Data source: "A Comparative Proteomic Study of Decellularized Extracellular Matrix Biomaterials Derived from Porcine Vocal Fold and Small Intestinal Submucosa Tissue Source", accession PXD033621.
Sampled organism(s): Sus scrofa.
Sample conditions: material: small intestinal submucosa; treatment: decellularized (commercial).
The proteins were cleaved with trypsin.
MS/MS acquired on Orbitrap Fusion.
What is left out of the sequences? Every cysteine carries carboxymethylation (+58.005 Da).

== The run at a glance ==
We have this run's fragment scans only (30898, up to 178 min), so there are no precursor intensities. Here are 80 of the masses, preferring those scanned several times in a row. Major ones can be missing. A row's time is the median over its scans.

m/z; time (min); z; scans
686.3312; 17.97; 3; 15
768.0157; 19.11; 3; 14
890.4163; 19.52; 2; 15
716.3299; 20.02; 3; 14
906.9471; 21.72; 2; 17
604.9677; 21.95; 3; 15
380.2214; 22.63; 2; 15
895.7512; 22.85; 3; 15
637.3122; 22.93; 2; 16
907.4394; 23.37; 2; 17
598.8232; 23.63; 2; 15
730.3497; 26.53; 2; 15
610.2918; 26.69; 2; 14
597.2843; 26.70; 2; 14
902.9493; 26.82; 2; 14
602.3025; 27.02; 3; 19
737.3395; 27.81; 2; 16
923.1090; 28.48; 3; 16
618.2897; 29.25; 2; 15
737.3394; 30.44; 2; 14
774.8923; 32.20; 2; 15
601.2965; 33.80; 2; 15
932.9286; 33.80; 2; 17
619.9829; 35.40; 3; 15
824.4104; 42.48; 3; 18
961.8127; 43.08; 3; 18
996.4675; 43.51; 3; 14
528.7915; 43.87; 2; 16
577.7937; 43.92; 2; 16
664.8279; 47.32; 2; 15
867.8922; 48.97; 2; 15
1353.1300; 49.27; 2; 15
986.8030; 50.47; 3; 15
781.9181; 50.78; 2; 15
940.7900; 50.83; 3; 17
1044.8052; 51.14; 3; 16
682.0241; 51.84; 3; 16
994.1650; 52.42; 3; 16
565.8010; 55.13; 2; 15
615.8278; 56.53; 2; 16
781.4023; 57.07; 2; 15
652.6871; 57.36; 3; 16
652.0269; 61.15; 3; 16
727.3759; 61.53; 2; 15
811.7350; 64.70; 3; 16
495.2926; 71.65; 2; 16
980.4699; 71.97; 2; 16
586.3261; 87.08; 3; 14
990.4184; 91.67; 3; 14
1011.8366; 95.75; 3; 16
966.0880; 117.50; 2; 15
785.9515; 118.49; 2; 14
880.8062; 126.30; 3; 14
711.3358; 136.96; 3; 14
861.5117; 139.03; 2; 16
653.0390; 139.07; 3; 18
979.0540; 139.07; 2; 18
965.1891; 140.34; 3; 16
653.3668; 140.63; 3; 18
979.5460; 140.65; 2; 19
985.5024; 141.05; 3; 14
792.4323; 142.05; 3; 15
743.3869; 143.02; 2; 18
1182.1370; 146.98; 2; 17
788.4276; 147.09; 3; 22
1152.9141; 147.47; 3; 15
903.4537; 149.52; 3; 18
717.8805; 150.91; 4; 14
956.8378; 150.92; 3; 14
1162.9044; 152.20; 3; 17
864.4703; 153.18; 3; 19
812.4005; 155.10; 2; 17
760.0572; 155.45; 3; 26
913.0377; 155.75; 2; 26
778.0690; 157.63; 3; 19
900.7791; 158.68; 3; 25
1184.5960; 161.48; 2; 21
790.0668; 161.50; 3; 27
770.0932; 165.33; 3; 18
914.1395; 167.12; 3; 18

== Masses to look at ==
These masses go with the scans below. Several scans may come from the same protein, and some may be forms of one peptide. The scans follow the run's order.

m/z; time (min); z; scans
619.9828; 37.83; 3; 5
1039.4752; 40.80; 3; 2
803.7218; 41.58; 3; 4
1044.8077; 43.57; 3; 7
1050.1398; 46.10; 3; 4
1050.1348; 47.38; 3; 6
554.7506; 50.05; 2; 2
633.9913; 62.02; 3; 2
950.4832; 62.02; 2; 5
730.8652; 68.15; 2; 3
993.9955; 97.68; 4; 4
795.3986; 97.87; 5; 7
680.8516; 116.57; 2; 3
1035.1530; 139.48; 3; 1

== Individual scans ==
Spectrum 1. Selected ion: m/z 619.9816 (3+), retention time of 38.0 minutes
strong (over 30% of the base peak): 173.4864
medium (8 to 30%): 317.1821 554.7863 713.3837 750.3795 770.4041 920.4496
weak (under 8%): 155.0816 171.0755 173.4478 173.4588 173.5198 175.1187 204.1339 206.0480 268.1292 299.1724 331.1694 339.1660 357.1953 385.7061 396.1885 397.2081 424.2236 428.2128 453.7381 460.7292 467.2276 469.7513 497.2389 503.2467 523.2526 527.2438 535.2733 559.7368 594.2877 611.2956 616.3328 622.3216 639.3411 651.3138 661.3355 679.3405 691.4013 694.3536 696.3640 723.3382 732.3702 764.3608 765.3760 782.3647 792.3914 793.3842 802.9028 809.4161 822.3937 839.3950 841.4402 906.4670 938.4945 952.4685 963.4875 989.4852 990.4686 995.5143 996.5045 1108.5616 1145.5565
Marked peaks:
| m/z | ion |
|---|---|
| 204.1339 | y2 +GK |
| 317.1821 | y3 +P(+15.99) |
| 503.2467 | y5 +GE |
| 616.3328 | y6 +L |
| 713.3837 | y7 +P |
| 357.1953 | y7++ |
| 770.4041 | y8 +G |
| 385.7061 | y8++ |
| 841.4402 | y9 +A |
| 938.4945 | y10 +P |
| 469.7513 | y10++ |
| 995.5143 | y11 +G |
| 1108.5616 | y12 +P(+15.99) |
| 554.7863 | y12++ |
| 802.9028 | y18++ |
| 424.2236 | b5 |
| 622.3216 | b7 +PT |
| 679.3405 | b8 +G |
| 750.3795 | b9 +A |
| 920.4496 | b11 +P(+15.99)G |
| 1145.5565 | b14 +PAG |
| 299.1724 | y3-H2O |
| 428.2128 | y4-H2O |
| 696.3640 | y7-NH3 |
| 661.3355 | b8-H2O |
| 732.3702 | b9-H2O |
| 268.1292 | internal-GPP(+15.99) |
| 339.1660 | internal-AP(+15.99)GP |
| 396.1885 | internal-P(+15.99)GPAG |
| 397.2081 | internal-PLGE |
| 497.2389 | internal-P(+15.99)GPTGA |
| 523.2526 | internal-PP(+15.99)GPTG |
Top candidate: VGPP(+15.99)GPTGAP(+15.99)GPAGPLGEP(+15.99)GK, 70%
Protein: Collagen type V alpha 2 chain (COL5A2, A0A8D0XNT6), if the peptide is right

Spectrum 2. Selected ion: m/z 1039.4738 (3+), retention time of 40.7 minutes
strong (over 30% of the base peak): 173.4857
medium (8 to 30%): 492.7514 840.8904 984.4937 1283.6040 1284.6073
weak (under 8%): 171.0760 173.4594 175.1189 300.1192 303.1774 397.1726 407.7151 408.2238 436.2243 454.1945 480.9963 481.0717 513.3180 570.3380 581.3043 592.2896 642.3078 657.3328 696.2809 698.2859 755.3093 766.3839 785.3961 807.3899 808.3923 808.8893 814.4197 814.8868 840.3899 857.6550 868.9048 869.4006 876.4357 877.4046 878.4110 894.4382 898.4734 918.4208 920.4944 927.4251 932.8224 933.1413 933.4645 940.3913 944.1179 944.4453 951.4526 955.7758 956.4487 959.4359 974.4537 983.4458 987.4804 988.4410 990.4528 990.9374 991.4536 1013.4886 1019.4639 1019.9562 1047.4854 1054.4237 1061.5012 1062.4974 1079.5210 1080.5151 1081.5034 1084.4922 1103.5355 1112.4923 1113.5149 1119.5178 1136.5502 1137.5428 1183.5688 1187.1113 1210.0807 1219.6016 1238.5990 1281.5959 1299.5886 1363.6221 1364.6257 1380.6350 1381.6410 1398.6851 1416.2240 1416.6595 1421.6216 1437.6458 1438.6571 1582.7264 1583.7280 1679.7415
Marked peaks:
| m/z | ion |
|---|---|
| 175.1189 | y1 +R |
| 303.1774 | y3 +GA |
| 513.3180 | y5 +PI |
| 570.3380 | y6 +G |
| 814.4197 | y8 +PM(+15.99) |
| 407.7151 | y8++ |
| 436.2243 | y9++ +G |
| 984.4937 | y10 +P(+15.99) |
| 492.7514 | y10++ |
| 1113.5149 | y11 +E |
| 1283.6040 | y13 +P(+15.99)G |
| 642.3078 | y13++ |
| 1582.7264 | y16 +P(+15.99)GE |
| 1679.7415 | y17 +P |
| 840.3899 | y17++ |
| 868.9048 | y18++ +G |
| 990.9374 | y20++ +PM(+15.99) |
| 1019.4639 | y21++ +G |
| 581.3043 | b6 |
| 766.3839 | b8 +GQ |
| 894.4382 | b9 +Q |
| 951.4526 | b10 +G |
| 1079.5210 | b12 +GA |
| 1136.5502 | b13 +G |
| 1380.6350 | b15 +PM(+15.99) |
| 1437.6458 | b16 +G |
| 920.4944 | y10-CH4SO |
| 1219.6016 | y13-CH4SO |
| 808.3923 | y17-CH4SO++ |
| 876.4357 | b9-H2O |
| 877.4046 | b9-NH3 |
| 933.4645 | b10-H2O |
| 991.4536 | b11-NH3 |
| 1061.5012 | b12-H2O |
| 1062.4974 | b12-NH3 |
| 1119.5178 | b13-NH3 |
| 1363.6221 | b15-NH3 |
| 300.1192 | internal-P(+15.99)GE |
| 397.1726 | internal-PP(+15.99)GE |
| 808.8893 | y17-CH4SO++ iso1 |
| 840.8904 | y17++ iso1 |
| 869.4006 | y18++ iso1 |
| 878.4110 | b9-NH3 iso1 |
| 1080.5151 | b12 iso1 |
| 1284.6073 | y13 iso1 |
| 1364.6257 | b15-NH3 iso1 |
| 1381.6410 | b15 iso1 |
| 1438.6571 | b16 iso1 |
| 1583.7280 | y16 iso1 |
Top candidate: GPQGLQGQQGGAGPM(+15.99)GPP(+15.99)GEP(+15.99)GEP(+15.99)GPM(+15.99)GPIGAR, 55%; alternatively GPQGLQGQQGGAGPM(+15.99)GPP(+15.99)GEP(+15.99)GEP(+15.99)GP(+15.99)MGPIGAR, 10%; alternatively GPQGLQGQQGGAGP(+15.99)MGPP(+15.99)GEP(+15.99)GEP(+15.99)GP(+15.99)MGPIGAR, 5%
The fragments leave the site open.
Protein: Collagen type V alpha 2 chain (COL5A2, A0A8D0XNT6), if the peptide is right

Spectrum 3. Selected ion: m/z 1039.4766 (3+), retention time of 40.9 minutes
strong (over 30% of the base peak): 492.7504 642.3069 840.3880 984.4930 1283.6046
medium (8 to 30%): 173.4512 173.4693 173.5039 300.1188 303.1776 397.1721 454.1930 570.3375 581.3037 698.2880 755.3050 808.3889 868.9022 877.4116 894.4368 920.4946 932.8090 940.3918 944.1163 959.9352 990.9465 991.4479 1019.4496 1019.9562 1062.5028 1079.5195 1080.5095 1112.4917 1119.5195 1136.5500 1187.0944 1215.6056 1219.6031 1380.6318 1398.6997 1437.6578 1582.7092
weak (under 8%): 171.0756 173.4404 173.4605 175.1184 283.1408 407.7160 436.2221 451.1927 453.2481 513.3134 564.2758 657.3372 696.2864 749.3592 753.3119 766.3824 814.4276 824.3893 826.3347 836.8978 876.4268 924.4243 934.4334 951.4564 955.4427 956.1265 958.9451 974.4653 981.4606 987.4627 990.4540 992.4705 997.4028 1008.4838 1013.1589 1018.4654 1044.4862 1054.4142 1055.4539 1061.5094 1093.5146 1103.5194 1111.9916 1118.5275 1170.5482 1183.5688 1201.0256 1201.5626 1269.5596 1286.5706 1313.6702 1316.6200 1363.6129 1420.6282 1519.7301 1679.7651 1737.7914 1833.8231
Marked peaks:
| m/z | ion |
|---|---|
| 175.1184 | y1 +R |
| 303.1776 | y3 +GA |
| 513.3134 | y5 +PI |
| 570.3375 | y6 +G |
| 814.4276 | y8 +PM(+15.99) |
| 407.7160 | y8++ |
| 436.2221 | y9++ +G |
| 984.4930 | y10 +P(+15.99) |
| 492.7504 | y10++ |
| 1170.5482 | y12 +GE |
| 1283.6046 | y13 +P(+15.99) |
| 642.3069 | y13++ |
| 1582.7092 | y16 +P(+15.99)GE |
| 1679.7651 | y17 +P |
| 840.3880 | y17++ |
| 868.9022 | y18++ +G |
| 990.9465 | y20++ +PM(+15.99) |
| 1019.4496 | y21++ +G |
| 1111.9916 | y24++ +GGA |
| 283.1408 | b3 +GPQ |
| 453.2481 | b5 +GL |
| 581.3037 | b6 +Q |
| 766.3824 | b8 +GQ |
| 894.4368 | b9 +Q |
| 951.4564 | b10 +G |
| 1008.4838 | b11 +G |
| 1079.5195 | b12 +A |
| 1136.5500 | b13 +G |
| 1380.6318 | b15 +PM(+15.99) |
| 1437.6578 | b16 +G |
| 1833.8231 | b20 |
| 920.4946 | y10-CH4SO |
| 1219.6031 | y13-CH4SO |
| 808.3889 | y17-CH4SO++ |
| 836.8978 | y18-CH4SO++ |
| 958.9451 | y20-CH4SO++ |
| 564.2758 | b6-NH3 |
| 749.3592 | b8-NH3 |
| 876.4268 | b9-H2O |
| 877.4116 | b9-NH3 |
| 934.4334 | b10-NH3 |
| 991.4479 | b11-NH3 |
| 1061.5094 | b12-H2O |
| 1062.5028 | b12-NH3 |
| 1118.5275 | b13-H2O |
| 1119.5195 | b13-NH3 |
| 1215.6056 | b14-H2O |
| 1363.6129 | b15-NH3 |
| 1420.6282 | b16-NH3 |
| 171.0756 | internal-P(+15.99)G |
| 300.1188 | internal-P(+15.99)GE |
| 397.1721 | internal-PP(+15.99)GE |
| 1019.9562 | y21++ iso1 |
| 1112.4917 | y24++ iso1 |
Top candidate: GPQGLQGQQGGAGPM(+15.99)GPP(+15.99)GEP(+15.99)GEP(+15.99)GPM(+15.99)GPIGAR, 35%; alternatively GPQGLQGQQGGAGP(+15.99)MGPP(+15.99)GEP(+15.99)GEP(+15.99)GPM(+15.99)GPIGAR, 25%; alternatively GPQGLQGQQGGAGP(+15.99)MGPP(+15.99)GEP(+15.99)GEP(+15.99)GP(+15.99)MGPIGAR, 10%
The fragments leave the site open.
Protein: Collagen type V alpha 2 chain (COL5A2, A0A8D0XNT6), if the peptide is right

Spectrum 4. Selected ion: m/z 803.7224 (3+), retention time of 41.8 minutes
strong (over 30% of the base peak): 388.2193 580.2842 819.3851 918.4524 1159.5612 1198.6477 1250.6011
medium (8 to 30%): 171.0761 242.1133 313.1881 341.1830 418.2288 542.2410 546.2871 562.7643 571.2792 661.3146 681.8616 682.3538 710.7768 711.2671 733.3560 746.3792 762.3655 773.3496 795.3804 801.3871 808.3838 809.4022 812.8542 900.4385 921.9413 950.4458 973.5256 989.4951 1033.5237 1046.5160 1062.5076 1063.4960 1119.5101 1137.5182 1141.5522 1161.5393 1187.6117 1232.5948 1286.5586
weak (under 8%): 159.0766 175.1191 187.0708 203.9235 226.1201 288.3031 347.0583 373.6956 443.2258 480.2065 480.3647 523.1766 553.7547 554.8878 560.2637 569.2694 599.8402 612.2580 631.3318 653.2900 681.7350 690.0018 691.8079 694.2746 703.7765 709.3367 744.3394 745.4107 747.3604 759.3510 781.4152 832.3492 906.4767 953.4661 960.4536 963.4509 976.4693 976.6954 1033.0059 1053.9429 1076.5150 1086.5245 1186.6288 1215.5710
Marked peaks:
| m/z | ion |
|---|---|
| 388.2193 | y4 |
| 546.2871 | y6 +GT |
| 661.3146 | y7 +D |
| 762.3655 | y8 +T |
| 819.3851 | y9 +G |
| 918.4524 | y10 +V |
| 989.4951 | y11 +A |
| 1046.5160 | y12 +G |
| 1159.5612 | y13 +P(+15.99) |
| 580.2842 | y13++ |
| 801.3871 | y18++ |
| 1033.0059 | y23++ |
| 187.0708 | b2 +GE |
| 612.2580 | b7 |
| 808.3838 | b9 +PV |
| 1137.5182 | b13 |
| 1250.6011 | b14 +L |
| 900.4385 | y10-H2O |
| 1141.5522 | y13-H2O |
| 571.2792 | y13-H2O++ |
| 1119.5101 | b13-H2O |
| 1232.5948 | b14-H2O |
| 159.0766 | a2 |
| 171.0761 | internal-P(+15.99)G |
| 242.1133 | internal-P(+15.99)GA |
| 341.1830 | internal-PVGS |
Top candidate: GETGPP(+15.99)GPVGSQGLP(+15.99)GAVGTDGTP(+15.99)GAK, 70%
Protein: Collagen type V alpha 2 chain (COL5A2, A0A8D0XNT6), if the peptide is right

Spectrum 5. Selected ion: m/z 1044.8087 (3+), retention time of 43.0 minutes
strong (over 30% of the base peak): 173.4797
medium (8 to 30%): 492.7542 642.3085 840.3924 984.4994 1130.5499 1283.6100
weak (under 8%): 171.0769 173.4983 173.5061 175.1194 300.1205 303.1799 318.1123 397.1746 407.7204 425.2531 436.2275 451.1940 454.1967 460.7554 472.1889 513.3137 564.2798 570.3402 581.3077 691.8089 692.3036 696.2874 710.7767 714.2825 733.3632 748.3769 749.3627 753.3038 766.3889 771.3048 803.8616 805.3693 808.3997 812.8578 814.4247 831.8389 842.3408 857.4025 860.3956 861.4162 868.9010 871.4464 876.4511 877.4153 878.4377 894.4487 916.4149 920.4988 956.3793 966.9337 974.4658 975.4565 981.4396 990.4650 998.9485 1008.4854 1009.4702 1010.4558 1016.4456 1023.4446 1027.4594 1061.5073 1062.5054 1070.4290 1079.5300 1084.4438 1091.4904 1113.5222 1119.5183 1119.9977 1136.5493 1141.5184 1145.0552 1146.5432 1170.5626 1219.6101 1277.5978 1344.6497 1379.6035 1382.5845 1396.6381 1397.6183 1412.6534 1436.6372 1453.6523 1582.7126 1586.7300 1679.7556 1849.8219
Marked peaks:
| m/z | ion |
|---|---|
| 175.1194 | y1 +R |
| 303.1799 | y3 +GA |
| 513.3137 | y5 +PI |
| 570.3402 | y6 +G |
| 814.4247 | y8 +P(+15.99)M |
| 407.7204 | y8++ |
| 871.4464 | y9 +G |
| 436.2275 | y9++ |
| 984.4994 | y10 +P(+15.99) |
| 492.7542 | y10++ |
| 1170.5626 | y12 +GE |
| 1283.6100 | y13 +P(+15.99) |
| 642.3085 | y13++ |
| 1412.6534 | y14 +E |
| 1582.7126 | y16 +P(+15.99)G |
| 1679.7556 | y17 +P |
| 840.3924 | y17++ |
| 868.9010 | y18++ +G |
| 998.9485 | y20++ +P(+15.99)M(+15.99) |
| 1027.4594 | y21++ +G |
| 1091.4904 | y23++ +GA |
| 1119.9977 | y24++ +G |
| 581.3077 | b6 |
| 766.3889 | b8 +GQ |
| 894.4487 | b9 +Q |
| 1008.4854 | b11 +GG |
| 1079.5300 | b12 +A |
| 1136.5493 | b13 +G |
| 1396.6381 | b15 +P(+15.99)M(+15.99) |
| 1453.6523 | b16 +G |
| 1849.8219 | b20 |
| 860.3956 | y18-NH3++ |
| 564.2798 | b6-NH3 |
| 748.3769 | b8-H2O |
| 749.3627 | b8-NH3 |
| 877.4153 | b9-NH3 |
| 990.4650 | b11-H2O |
| 1061.5073 | b12-H2O |
| 1062.5054 | b12-NH3 |
| 1119.5183 | b13-NH3 |
| 1379.6035 | b15-NH3 |
| 1436.6372 | b16-NH3 |
| 171.0769 | internal-GP(+15.99) |
| 300.1205 | internal-P(+15.99)GE |
| 318.1123 | internal-GP(+15.99)M(+15.99) |
| 397.1746 | internal-PP(+15.99)GE |
| 472.1889 | internal-P(+15.99)GP(+15.99)MG |
Top candidate: GPQGLQGQQGGAGP(+15.99)M(+15.99)GPP(+15.99)GEP(+15.99)GEP(+15.99)GP(+15.99)MGPIGAR, 75%
Protein: Collagen type V alpha 2 chain (COL5A2, A0A8D0XNT6), if the peptide is right

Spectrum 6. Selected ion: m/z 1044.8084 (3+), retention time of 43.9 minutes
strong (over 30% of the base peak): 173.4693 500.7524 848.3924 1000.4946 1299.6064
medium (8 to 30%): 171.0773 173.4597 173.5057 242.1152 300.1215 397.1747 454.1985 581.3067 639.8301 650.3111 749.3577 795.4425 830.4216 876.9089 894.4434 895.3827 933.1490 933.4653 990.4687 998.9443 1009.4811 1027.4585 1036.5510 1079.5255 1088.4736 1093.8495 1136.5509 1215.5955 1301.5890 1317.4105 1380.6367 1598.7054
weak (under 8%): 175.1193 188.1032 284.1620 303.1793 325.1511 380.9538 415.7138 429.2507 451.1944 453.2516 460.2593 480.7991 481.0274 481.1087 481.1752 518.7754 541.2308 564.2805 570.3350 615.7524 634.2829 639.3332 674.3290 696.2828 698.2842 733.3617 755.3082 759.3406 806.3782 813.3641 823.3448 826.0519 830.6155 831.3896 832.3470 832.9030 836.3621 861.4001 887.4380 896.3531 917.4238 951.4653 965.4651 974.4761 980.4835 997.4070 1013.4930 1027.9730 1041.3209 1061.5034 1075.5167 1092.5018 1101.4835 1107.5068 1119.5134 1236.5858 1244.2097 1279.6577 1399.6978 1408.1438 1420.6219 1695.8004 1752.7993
Marked peaks:
| m/z | ion |
|---|---|
| 175.1193 | y1 +R |
| 303.1793 | y3 +GA |
| 570.3350 | y6 +GPI |
| 830.4216 | y8 +P(+15.99)M(+15.99) |
| 415.7138 | y8++ |
| 887.4380 | y9 +G |
| 1000.4946 | y10 +P(+15.99) |
| 500.7524 | y10++ |
| 1299.6064 | y13 +P(+15.99)GE |
| 650.3111 | y13++ |
| 1598.7054 | y16 +P(+15.99)GE |
| 848.3924 | y17++ +P |
| 1752.7993 | y18 +G |
| 876.9089 | y18++ |
| 998.9443 | y20++ +P(+15.99)M |
| 1027.4585 | y21++ +G |
| 453.2516 | b5 |
| 581.3067 | b6 +Q |
| 894.4434 | b9 +GQQ |
| 951.4653 | b10 +G |
| 1079.5255 | b12 +GA |
| 1136.5509 | b13 +G |
| 1380.6367 | b15 +P(+15.99)M |
| 564.2805 | b6-NH3 |
| 749.3577 | b8-NH3 |
| 933.4653 | b10-H2O |
| 990.4687 | b11-H2O |
| 1061.5034 | b12-H2O |
| 1119.5134 | b13-NH3 |
| 1420.6219 | b16-NH3 |
| 171.0773 | internal-GP(+15.99) |
| 242.1152 | internal-AGP(+15.99) |
| 300.1215 | internal-P(+15.99)GE |
| 325.1511 | internal-GPP(+15.99)G |
| 397.1747 | internal-PP(+15.99)GE |
Top candidate: GPQGLQGQQGGAGP(+15.99)MGPP(+15.99)GEP(+15.99)GEP(+15.99)GP(+15.99)M(+15.99)GPIGAR, 50%; alternatively GPQGLQGQQGGAGP(+15.99)MGPP(+15.99)GEP(+15.99)GEP(+15.99)GPM(+15.99)GP(+15.99)IGAR, 10%; alternatively GPQGLQGQQGGAGPM(+15.99)GPP(+15.99)GEP(+15.99)GEP(+15.99)GPM(+15.99)GP(+15.99)IGAR, 10%
The fragments leave the site open.
Protein: Collagen type V alpha 2 chain (COL5A2, A0A8D0XNT6), if the peptide is right

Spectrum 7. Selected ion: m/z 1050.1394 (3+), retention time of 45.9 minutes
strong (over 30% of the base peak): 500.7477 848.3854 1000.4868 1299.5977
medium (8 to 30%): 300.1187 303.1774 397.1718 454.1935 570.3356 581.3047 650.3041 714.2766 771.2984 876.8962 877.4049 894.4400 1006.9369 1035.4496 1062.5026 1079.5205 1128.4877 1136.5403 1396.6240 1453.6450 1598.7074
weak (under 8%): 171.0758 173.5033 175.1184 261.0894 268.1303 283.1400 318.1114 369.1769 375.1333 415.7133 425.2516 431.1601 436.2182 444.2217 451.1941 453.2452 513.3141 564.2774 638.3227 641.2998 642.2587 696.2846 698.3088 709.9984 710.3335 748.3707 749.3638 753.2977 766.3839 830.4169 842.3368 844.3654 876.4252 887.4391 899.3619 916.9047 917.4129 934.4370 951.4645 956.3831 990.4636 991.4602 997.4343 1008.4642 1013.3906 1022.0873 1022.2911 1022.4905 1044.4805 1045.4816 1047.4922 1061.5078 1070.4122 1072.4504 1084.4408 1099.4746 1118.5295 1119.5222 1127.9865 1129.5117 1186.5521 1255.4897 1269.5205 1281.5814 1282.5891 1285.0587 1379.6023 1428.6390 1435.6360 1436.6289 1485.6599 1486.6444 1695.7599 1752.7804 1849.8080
Marked peaks: none
Top candidate: no confident match

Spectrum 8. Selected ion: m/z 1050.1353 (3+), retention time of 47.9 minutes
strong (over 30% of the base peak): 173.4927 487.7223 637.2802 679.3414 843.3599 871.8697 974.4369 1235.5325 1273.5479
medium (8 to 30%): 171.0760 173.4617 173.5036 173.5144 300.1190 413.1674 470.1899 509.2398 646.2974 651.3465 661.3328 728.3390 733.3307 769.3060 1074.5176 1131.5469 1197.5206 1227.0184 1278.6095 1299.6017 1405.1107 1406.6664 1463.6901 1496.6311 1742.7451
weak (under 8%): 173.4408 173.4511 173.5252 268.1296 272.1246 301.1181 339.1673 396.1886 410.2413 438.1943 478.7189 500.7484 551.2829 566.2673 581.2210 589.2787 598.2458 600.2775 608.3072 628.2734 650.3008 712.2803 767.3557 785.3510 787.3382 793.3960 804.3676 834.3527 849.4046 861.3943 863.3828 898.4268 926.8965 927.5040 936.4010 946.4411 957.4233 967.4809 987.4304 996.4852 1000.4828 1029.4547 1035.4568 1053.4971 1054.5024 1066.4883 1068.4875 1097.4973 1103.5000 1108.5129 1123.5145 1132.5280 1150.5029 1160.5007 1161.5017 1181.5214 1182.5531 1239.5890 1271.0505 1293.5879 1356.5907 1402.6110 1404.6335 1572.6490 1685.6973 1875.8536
Marked peaks: none
Top candidate: unassigned

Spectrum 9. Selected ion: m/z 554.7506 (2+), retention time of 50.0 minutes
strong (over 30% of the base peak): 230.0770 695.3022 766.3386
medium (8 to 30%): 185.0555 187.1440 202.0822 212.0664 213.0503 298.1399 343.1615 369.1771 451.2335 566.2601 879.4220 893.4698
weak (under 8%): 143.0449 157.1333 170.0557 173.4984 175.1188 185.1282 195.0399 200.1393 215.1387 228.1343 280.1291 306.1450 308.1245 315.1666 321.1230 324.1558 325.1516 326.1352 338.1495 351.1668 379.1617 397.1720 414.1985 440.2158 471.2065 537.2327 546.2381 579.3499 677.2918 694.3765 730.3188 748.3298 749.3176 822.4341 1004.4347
Marked peaks:
| m/z | ion |
|---|---|
| 175.1188 | y1 +R |
| 338.1495 | y2 +M(+31.99) |
| 451.2335 | y3 +I |
| 566.2601 | y4 +D |
| 695.3022 | y5 +E |
| 766.3386 | y6 +A |
| 879.4220 | y7 +L |
| 440.2158 | y7++ |
| 230.0770 | b2 +DN |
| 343.1615 | b3 +L |
| 414.1985 | b4 +A |
| 321.1230 | y2-NH3 |
| 677.2918 | y5-H2O |
| 748.3298 | y6-H2O |
| 749.3176 | y6-NH3 |
| 212.0664 | b2-H2O |
| 213.0503 | b2-NH3 |
| 325.1516 | b3-H2O |
| 326.1352 | b3-NH3 |
| 397.1720 | b4-NH3 |
| 202.0822 | a2 |
| 315.1666 | a3 |
| 546.2381 | parent-NH3++ |
| 157.1333 | internal-LA-CO |
| 185.1282 | internal-LA |
| 200.1393 | internal-NL-CO |
| 228.1343 | internal-NL |
Top candidate: DNLAEDIM(+31.99)R, 90%
Protein: Vimentin (VIM, P02543)

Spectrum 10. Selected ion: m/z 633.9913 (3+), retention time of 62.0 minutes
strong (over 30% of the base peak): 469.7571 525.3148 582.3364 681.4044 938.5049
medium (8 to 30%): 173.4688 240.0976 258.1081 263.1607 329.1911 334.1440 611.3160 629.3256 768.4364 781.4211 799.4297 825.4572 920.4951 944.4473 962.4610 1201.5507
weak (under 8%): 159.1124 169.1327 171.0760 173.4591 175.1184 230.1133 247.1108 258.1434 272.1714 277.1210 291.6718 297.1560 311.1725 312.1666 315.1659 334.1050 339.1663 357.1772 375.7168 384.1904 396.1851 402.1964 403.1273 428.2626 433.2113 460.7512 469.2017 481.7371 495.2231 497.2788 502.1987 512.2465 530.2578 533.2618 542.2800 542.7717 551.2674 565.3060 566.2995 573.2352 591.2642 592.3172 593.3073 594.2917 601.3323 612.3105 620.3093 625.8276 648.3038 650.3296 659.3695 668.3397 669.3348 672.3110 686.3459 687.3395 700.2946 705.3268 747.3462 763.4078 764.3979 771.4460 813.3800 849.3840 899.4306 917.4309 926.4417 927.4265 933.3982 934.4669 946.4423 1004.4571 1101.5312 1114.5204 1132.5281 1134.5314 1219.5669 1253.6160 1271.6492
Marked peaks: none
Top candidate: unidentified

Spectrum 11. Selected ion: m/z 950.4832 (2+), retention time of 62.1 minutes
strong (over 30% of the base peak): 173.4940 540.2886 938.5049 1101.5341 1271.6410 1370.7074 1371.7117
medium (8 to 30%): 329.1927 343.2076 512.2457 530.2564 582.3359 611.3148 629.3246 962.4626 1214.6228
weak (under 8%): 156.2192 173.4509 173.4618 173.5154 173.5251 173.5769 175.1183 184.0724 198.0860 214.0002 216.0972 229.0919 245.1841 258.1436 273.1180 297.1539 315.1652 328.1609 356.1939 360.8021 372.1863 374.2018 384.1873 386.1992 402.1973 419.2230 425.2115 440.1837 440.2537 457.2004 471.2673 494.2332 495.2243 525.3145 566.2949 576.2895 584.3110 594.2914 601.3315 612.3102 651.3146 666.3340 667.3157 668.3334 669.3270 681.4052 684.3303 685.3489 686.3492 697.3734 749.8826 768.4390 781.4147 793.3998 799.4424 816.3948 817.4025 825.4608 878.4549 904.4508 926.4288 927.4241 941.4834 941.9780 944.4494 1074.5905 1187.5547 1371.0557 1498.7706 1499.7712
Marked peaks:
| m/z | ion |
|---|---|
| 175.1183 | y1 +R |
| 329.1927 | y3 +GP |
| 1101.5341 | y11 |
| 1214.6228 | y12 +L |
| 1271.6410 | y13 +G |
| 1370.7074 | y14 +V |
| 1498.7706 | y15 +Q |
| 749.8826 | y15++ |
| 793.3998 | y16++ +S |
| 878.4549 | y18++ +LG |
| 258.1436 | b3 +SGL |
| 315.1652 | b4 +G |
| 402.1973 | b5 +S |
| 530.2564 | b6 +Q |
| 629.3246 | b7 +V |
| 686.3492 | b8 +G |
| 297.1539 | b4-H2O |
| 384.1873 | b5-H2O |
| 512.2457 | b6-H2O |
| 611.3148 | b7-H2O |
| 668.3334 | b8-H2O |
| 669.3270 | b8-NH3 |
| 781.4147 | b9-H2O |
| 374.2018 | a5 |
| 601.3315 | a7 |
| 941.4834 | parent-H2O++ |
| 941.9780 | parent-NH3++ |
| 198.0860 | internal-SQ-H2O |
| 216.0972 | internal-SQ |
| 273.1180 | internal-GSQ |
| 372.1863 | internal-GSQV |
| 1371.7117 | y14 iso1 |
| 1499.7712 | y15 iso1 |
Top candidate: SGLGSQVGLM(+15.99)P(+15.99)GSVGP(+15.99)VGPR, 50%; alternatively SGLGSQVGLMP(+15.99)GSVGP(+15.99)VGP(+15.99)R, 15%; alternatively SGLGSQVGLM(+15.99)P(+15.99)GSVGPVGP(+15.99)R, 5%
The fragments leave the site open.
Protein: Collagen type V alpha 2 chain (COL5A2, A0A8D0XNT6), if the peptide is right

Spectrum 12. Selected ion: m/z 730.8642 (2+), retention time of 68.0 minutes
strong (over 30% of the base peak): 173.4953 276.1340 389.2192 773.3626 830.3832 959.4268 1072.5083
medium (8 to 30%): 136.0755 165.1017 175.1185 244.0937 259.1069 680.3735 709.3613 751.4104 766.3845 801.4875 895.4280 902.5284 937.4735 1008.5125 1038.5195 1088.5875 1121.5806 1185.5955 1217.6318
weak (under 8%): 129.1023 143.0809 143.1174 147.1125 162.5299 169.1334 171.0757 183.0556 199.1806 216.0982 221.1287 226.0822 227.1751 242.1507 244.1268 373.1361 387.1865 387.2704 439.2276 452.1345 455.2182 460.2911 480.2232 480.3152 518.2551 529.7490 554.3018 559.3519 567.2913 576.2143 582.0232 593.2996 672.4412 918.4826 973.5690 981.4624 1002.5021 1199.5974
Marked peaks:
| m/z | ion |
|---|---|
| 175.1185 | y1 +R |
| 773.3626 | y7 |
| 387.1865 | y7++ |
| 830.3832 | y8 +G |
| 959.4268 | y9 +E |
| 480.2232 | y9++ |
| 1072.5083 | y10 +L |
| 1185.5955 | y11 +L |
| 593.2996 | y11++ |
| 276.1340 | b2 +FQ |
| 389.2192 | b3 +L |
| 709.3613 | y7-CH4SO |
| 766.3845 | y8-CH4SO |
| 895.4280 | y9-CH4SO |
| 1008.5125 | y10-CH4SO |
| 259.1069 | b2-NH3 |
Top candidate: FQLLEGPPEAM(+15.99)GR, 45%; alternatively FQLLEGP(+15.99)PEAMGR, 15%; alternatively FQLLEGPP(+15.99)EAMGR, 15%
The fragments leave the site open.
Protein: Rab GDP dissociation inhibitor (GDI1, A0A287BJD1), if the peptide is right

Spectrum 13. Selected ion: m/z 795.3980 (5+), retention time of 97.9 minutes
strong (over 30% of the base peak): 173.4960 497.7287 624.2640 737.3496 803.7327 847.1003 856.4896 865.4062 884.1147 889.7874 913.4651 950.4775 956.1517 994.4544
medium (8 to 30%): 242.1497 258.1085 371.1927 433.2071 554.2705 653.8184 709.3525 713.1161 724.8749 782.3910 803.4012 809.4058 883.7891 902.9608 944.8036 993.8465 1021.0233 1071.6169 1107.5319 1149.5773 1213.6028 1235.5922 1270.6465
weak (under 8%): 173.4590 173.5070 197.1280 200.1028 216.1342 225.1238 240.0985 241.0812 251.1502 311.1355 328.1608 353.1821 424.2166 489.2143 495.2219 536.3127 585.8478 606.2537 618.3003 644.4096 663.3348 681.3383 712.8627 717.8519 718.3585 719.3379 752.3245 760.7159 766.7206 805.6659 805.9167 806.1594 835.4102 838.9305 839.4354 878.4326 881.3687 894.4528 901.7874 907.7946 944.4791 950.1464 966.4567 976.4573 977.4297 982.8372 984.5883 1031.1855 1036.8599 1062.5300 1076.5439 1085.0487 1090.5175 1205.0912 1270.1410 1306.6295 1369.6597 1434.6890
Marked peaks:
| m/z | ion |
|---|---|
| 644.4096 | y6 |
| 856.4896 | y8 +PD |
| 984.5883 | y9 +K |
| 1071.6169 | y10 +S |
| 536.3127 | y10++ |
| 585.8478 | y11++ +V |
| 724.8749 | y13++ +M(+31.99)D |
| 782.3910 | y14++ +D |
| 838.9305 | y15++ +I |
| 902.9608 | y16++ +Q |
| 1021.0233 | y18++ +HV |
| 1149.5773 | y20++ +EQ |
| 766.7206 | y20+++ |
| 1213.6028 | y21++ +Q |
| 809.4058 | y21+++ |
| 1270.1410 | y22++ +I |
| 847.1003 | y22+++ |
| 889.7874 | y23+++ +Q |
| 913.4651 | y24+++ +A |
| 956.1517 | y25+++ +Q |
| 993.8465 | y26+++ +L |
| 1036.8599 | y27+++ +E |
| 251.1502 | b2 +LH |
| 495.2219 | b4 +DE |
| 624.2640 | b5 +E |
| 737.3496 | b6 +I |
| 865.4062 | b7 +Q |
| 433.2071 | b7++ |
| 994.4544 | b8 +E |
| 497.7287 | b8++ |
| 1107.5319 | b9 +L |
| 554.2705 | b9++ |
| 1235.5922 | b10 +Q |
| 618.3003 | b10++ |
| 1306.6295 | b11 +A |
| 653.8184 | b11++ |
| 1434.6890 | b12 +Q |
| 717.8519 | b12++ |
| 894.4528 | y16-NH3++ |
| 1076.5439 | y19-NH3++ |
| 1205.0912 | y21-NH3++ |
| 606.2537 | b5-H2O |
| 719.3379 | b6-H2O |
| 977.4297 | b8-NH3 |
| 489.2143 | b8-NH3++ |
| 709.3525 | a6 |
| 966.4567 | a8 |
| 200.1028 | internal-QA |
| 216.1342 | internal-SK |
| 240.0985 | internal-QE-H2O |
| 242.1497 | internal-IQ |
| 258.1085 | internal-QE |
| 328.1608 | internal-QAQ |
| 353.1821 | internal-EIQ-H2O |
| 371.1927 | internal-EIQ |
| 839.4354 | y15++ iso1 |
| 1270.6465 | y22++ iso1 |
Top candidate: LHDEEIQELQAQIQEQHVQIDM(+31.99)DVSKPDLTAALR, 90%
Protein: Vimentin (VIM, P02543)

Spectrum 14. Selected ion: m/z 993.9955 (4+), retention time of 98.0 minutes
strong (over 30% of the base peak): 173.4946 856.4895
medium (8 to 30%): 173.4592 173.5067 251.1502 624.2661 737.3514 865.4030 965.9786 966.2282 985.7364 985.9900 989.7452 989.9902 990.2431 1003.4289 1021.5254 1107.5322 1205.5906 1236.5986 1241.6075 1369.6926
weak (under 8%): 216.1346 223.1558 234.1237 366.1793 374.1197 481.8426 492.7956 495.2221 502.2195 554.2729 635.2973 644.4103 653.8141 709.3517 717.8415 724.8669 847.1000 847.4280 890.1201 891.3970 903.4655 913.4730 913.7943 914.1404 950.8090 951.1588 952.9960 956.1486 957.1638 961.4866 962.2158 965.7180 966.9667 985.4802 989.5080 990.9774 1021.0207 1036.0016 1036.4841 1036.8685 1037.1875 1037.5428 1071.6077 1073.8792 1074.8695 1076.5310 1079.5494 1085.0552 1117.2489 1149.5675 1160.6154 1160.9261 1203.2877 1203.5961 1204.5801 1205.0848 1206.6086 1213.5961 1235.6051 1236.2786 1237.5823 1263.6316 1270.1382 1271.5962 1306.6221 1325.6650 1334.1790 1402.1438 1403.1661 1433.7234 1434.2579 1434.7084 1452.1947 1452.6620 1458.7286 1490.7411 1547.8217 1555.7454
Same neutral mass as scan 13, in a different charge state and at about the same time. A modification may sit on another residue here, which would move the fragments between the two sites. Recurring here: scan 13's y10, y18++, y20++, y22++, y22+++, y24+++, y25+++ and y27+++.
Marked peaks:
| m/z | ion |
|---|---|
| 644.4103 | y6 |
| 856.4895 | y8 +PD |
| 492.7956 | y9++ +K |
| 1071.6077 | y10 +S |
| 1021.0207 | y18++ |
| 1085.0552 | y19++ +Q |
| 1149.5675 | y20++ +E |
| 1270.1382 | y22++ +IQ |
| 847.1000 | y22+++ |
| 1334.1790 | y23++ +Q |
| 1369.6926 | y24++ +A |
| 913.4730 | y24+++ |
| 1433.7234 | y25++ +Q |
| 956.1486 | y25+++ |
| 1036.8685 | y27+++ +EL |
| 1079.5494 | y28+++ +Q |
| 1117.2489 | y29+++ +I |
| 1203.2877 | y31+++ +EE |
| 1241.6075 | y32+++ +D |
| 251.1502 | b2 +LH |
| 366.1793 | b3 +D |
| 495.2221 | b4 +E |
| 624.2661 | b5 +E |
| 737.3514 | b6 +I |
| 865.4030 | b7 +Q |
| 1107.5322 | b9 +EL |
| 554.2729 | b9++ |
| 1235.6051 | b10 +Q |
| 1306.6221 | b11 +A |
| 653.8141 | b11++ |
| 1434.7084 | b12 +Q |
| 717.8415 | b12++ |
| 966.9667 | b16++ |
| 1213.5961 | b20++ |
| 1402.1438 | b23++ +DM(+15.99)D |
| 1205.5906 | b31+++ |
| 1076.5310 | y19-NH3++ |
| 1325.6650 | y23-NH3++ |
| 1204.5801 | b20-H2O++ |
| 1205.0848 | b20-NH3++ |
| 223.1558 | a2 |
| 709.3517 | a6 |
| 989.5080 | parent-H2O++++ |
| 989.7452 | parent-NH3++++ |
| 374.1197 | internal-DEE |
| 847.4280 | y22+++ iso1 |
| 989.9902 | parent-NH3++++ iso1 |
| 990.2431 | parent-NH3++++ iso2 |
Top candidate: LHDEEIQELQAQIQEQH(+15.99)VQIDM(+15.99)DVSKPDLTAALR, 60%
Protein: Vimentin (VIM, P02543), if the peptide is right

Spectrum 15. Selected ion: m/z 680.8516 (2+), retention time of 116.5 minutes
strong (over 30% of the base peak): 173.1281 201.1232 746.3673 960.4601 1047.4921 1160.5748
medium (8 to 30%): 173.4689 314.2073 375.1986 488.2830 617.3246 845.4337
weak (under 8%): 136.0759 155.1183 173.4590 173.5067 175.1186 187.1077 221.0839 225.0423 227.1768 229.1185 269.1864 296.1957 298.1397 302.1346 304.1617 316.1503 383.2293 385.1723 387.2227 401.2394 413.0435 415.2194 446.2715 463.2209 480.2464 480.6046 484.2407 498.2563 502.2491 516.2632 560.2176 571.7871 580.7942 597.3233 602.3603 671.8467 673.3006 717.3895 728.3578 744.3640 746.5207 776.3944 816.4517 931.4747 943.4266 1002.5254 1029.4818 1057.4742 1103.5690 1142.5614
Marked peaks:
| m/z | ion |
|---|---|
| 175.1186 | y1 +R |
| 304.1617 | y2 +E |
| 375.1986 | y3 +A |
| 488.2830 | y4 +L |
| 617.3246 | y5 +E |
| 746.3673 | y6 +E |
| 845.4337 | y7 +V |
| 960.4601 | y8 +D |
| 1047.4921 | y9 +S |
| 1160.5748 | y10 +L |
| 580.7942 | y10++ |
| 201.1232 | b2 +SL |
| 314.2073 | b3 +L |
| 401.2394 | b4 +S |
| 516.2632 | b5 +D |
| 728.3578 | y6-H2O |
| 943.4266 | y8-NH3 |
| 1029.4818 | y9-H2O |
| 1142.5614 | y10-H2O |
| 571.7871 | y10-H2O++ |
| 296.1957 | b3-H2O |
| 383.2293 | b4-H2O |
| 498.2563 | b5-H2O |
| 597.3233 | b6-H2O |
| 173.1281 | a2 |
| 671.8467 | parent-H2O++ |
| 227.1768 | internal-LL |
| 229.1185 | internal-VE |
| 298.1397 | internal-LSD-H2O |
| 302.1346 | internal-SDV |
| 316.1503 | internal-LSD |
| 415.2194 | internal-LSDV |
Top candidate: SLLSDVEELAER, 99%
Protein: Laminin subunit alpha-4 (A0A8D0VTD4)

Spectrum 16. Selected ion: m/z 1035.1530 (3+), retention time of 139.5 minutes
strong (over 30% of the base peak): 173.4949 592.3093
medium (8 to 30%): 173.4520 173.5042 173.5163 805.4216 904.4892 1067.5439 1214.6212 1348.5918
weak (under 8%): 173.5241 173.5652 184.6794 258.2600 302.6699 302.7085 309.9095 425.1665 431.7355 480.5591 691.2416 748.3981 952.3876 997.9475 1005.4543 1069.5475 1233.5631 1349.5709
Marked peaks:
| m/z | ion |
|---|---|
| 592.3093 | y5 |
| 748.3981 | y7 +GV |
| 805.4216 | y8 +G |
| 904.4892 | y9 +V |
| 1067.5439 | y10 +Y |
| 1214.6212 | y11 +F |
| 1005.4543 | b10 |
| 1233.5631 | b12 +DL |
| 1348.5918 | b13 +D |
Top candidate: GEFAGDDSLLDLDPEDTVFYVGGVPSNFK, 90%
Protein: Laminin subunit alpha-4 (A0A8D0VTD4)

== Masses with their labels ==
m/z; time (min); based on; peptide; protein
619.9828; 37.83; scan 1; VGPP(+15.99)GPTGAP(+15.99)GPAGPLGEP(+15.99)GK (uncertain); COL5A2, if the peptide is right
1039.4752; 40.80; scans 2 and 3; GPQGLQGQQGGAGPM(+15.99)GPP(+15.99)GEP(+15.99)GEP(+15.99)GPM(+15.99)GPIGAR (uncertain); COL5A2, if the peptide is right
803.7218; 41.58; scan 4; GETGPP(+15.99)GPVGSQGLP(+15.99)GAVGTDGTP(+15.99)GAK (uncertain); COL5A2, if the peptide is right
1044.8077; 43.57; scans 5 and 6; GPQGLQGQQGGAGP(+15.99)M(+15.99)GPP(+15.99)GEP(+15.99)GEP(+15.99)GP(+15.99)MGPIGAR (uncertain); COL5A2, if the peptide is right
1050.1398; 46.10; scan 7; unassigned; -
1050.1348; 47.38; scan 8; unassigned; -
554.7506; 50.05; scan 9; DNLAEDIM(+31.99)R; VIM
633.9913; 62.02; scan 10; unassigned; -
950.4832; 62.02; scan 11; SGLGSQVGLM(+15.99)P(+15.99)GSVGP(+15.99)VGPR (uncertain); COL5A2, if the peptide is right
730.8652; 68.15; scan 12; FQLLEGPPEAM(+15.99)GR (only a guess); GDI1, if the peptide is right
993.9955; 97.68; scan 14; LHDEEIQELQAQIQEQH(+15.99)VQIDM(+15.99)DVSKPDLTAALR (uncertain); VIM, if the peptide is right
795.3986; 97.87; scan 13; LHDEEIQELQAQIQEQHVQIDM(+31.99)DVSKPDLTAALR; VIM
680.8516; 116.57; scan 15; SLLSDVEELAER; Laminin subunit alpha-4 (A0A8D0VTD4)
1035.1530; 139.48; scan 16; GEFAGDDSLLDLDPEDTVFYVGGVPSNFK; Laminin subunit alpha-4 (A0A8D0VTD4)

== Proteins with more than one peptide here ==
- Scans 9 and 13: 2 peptides of Vimentin (VIM, P02543). These scans cover residues 176-184 and 237-270 of its 466 residues. Scan 14 may belong here too.
- Scans 15 and 16: 2 peptides of Laminin subunit alpha-4 (A0A8D0VTD4). These scans cover residues 341-352 and 958-986 of its 1817 residues.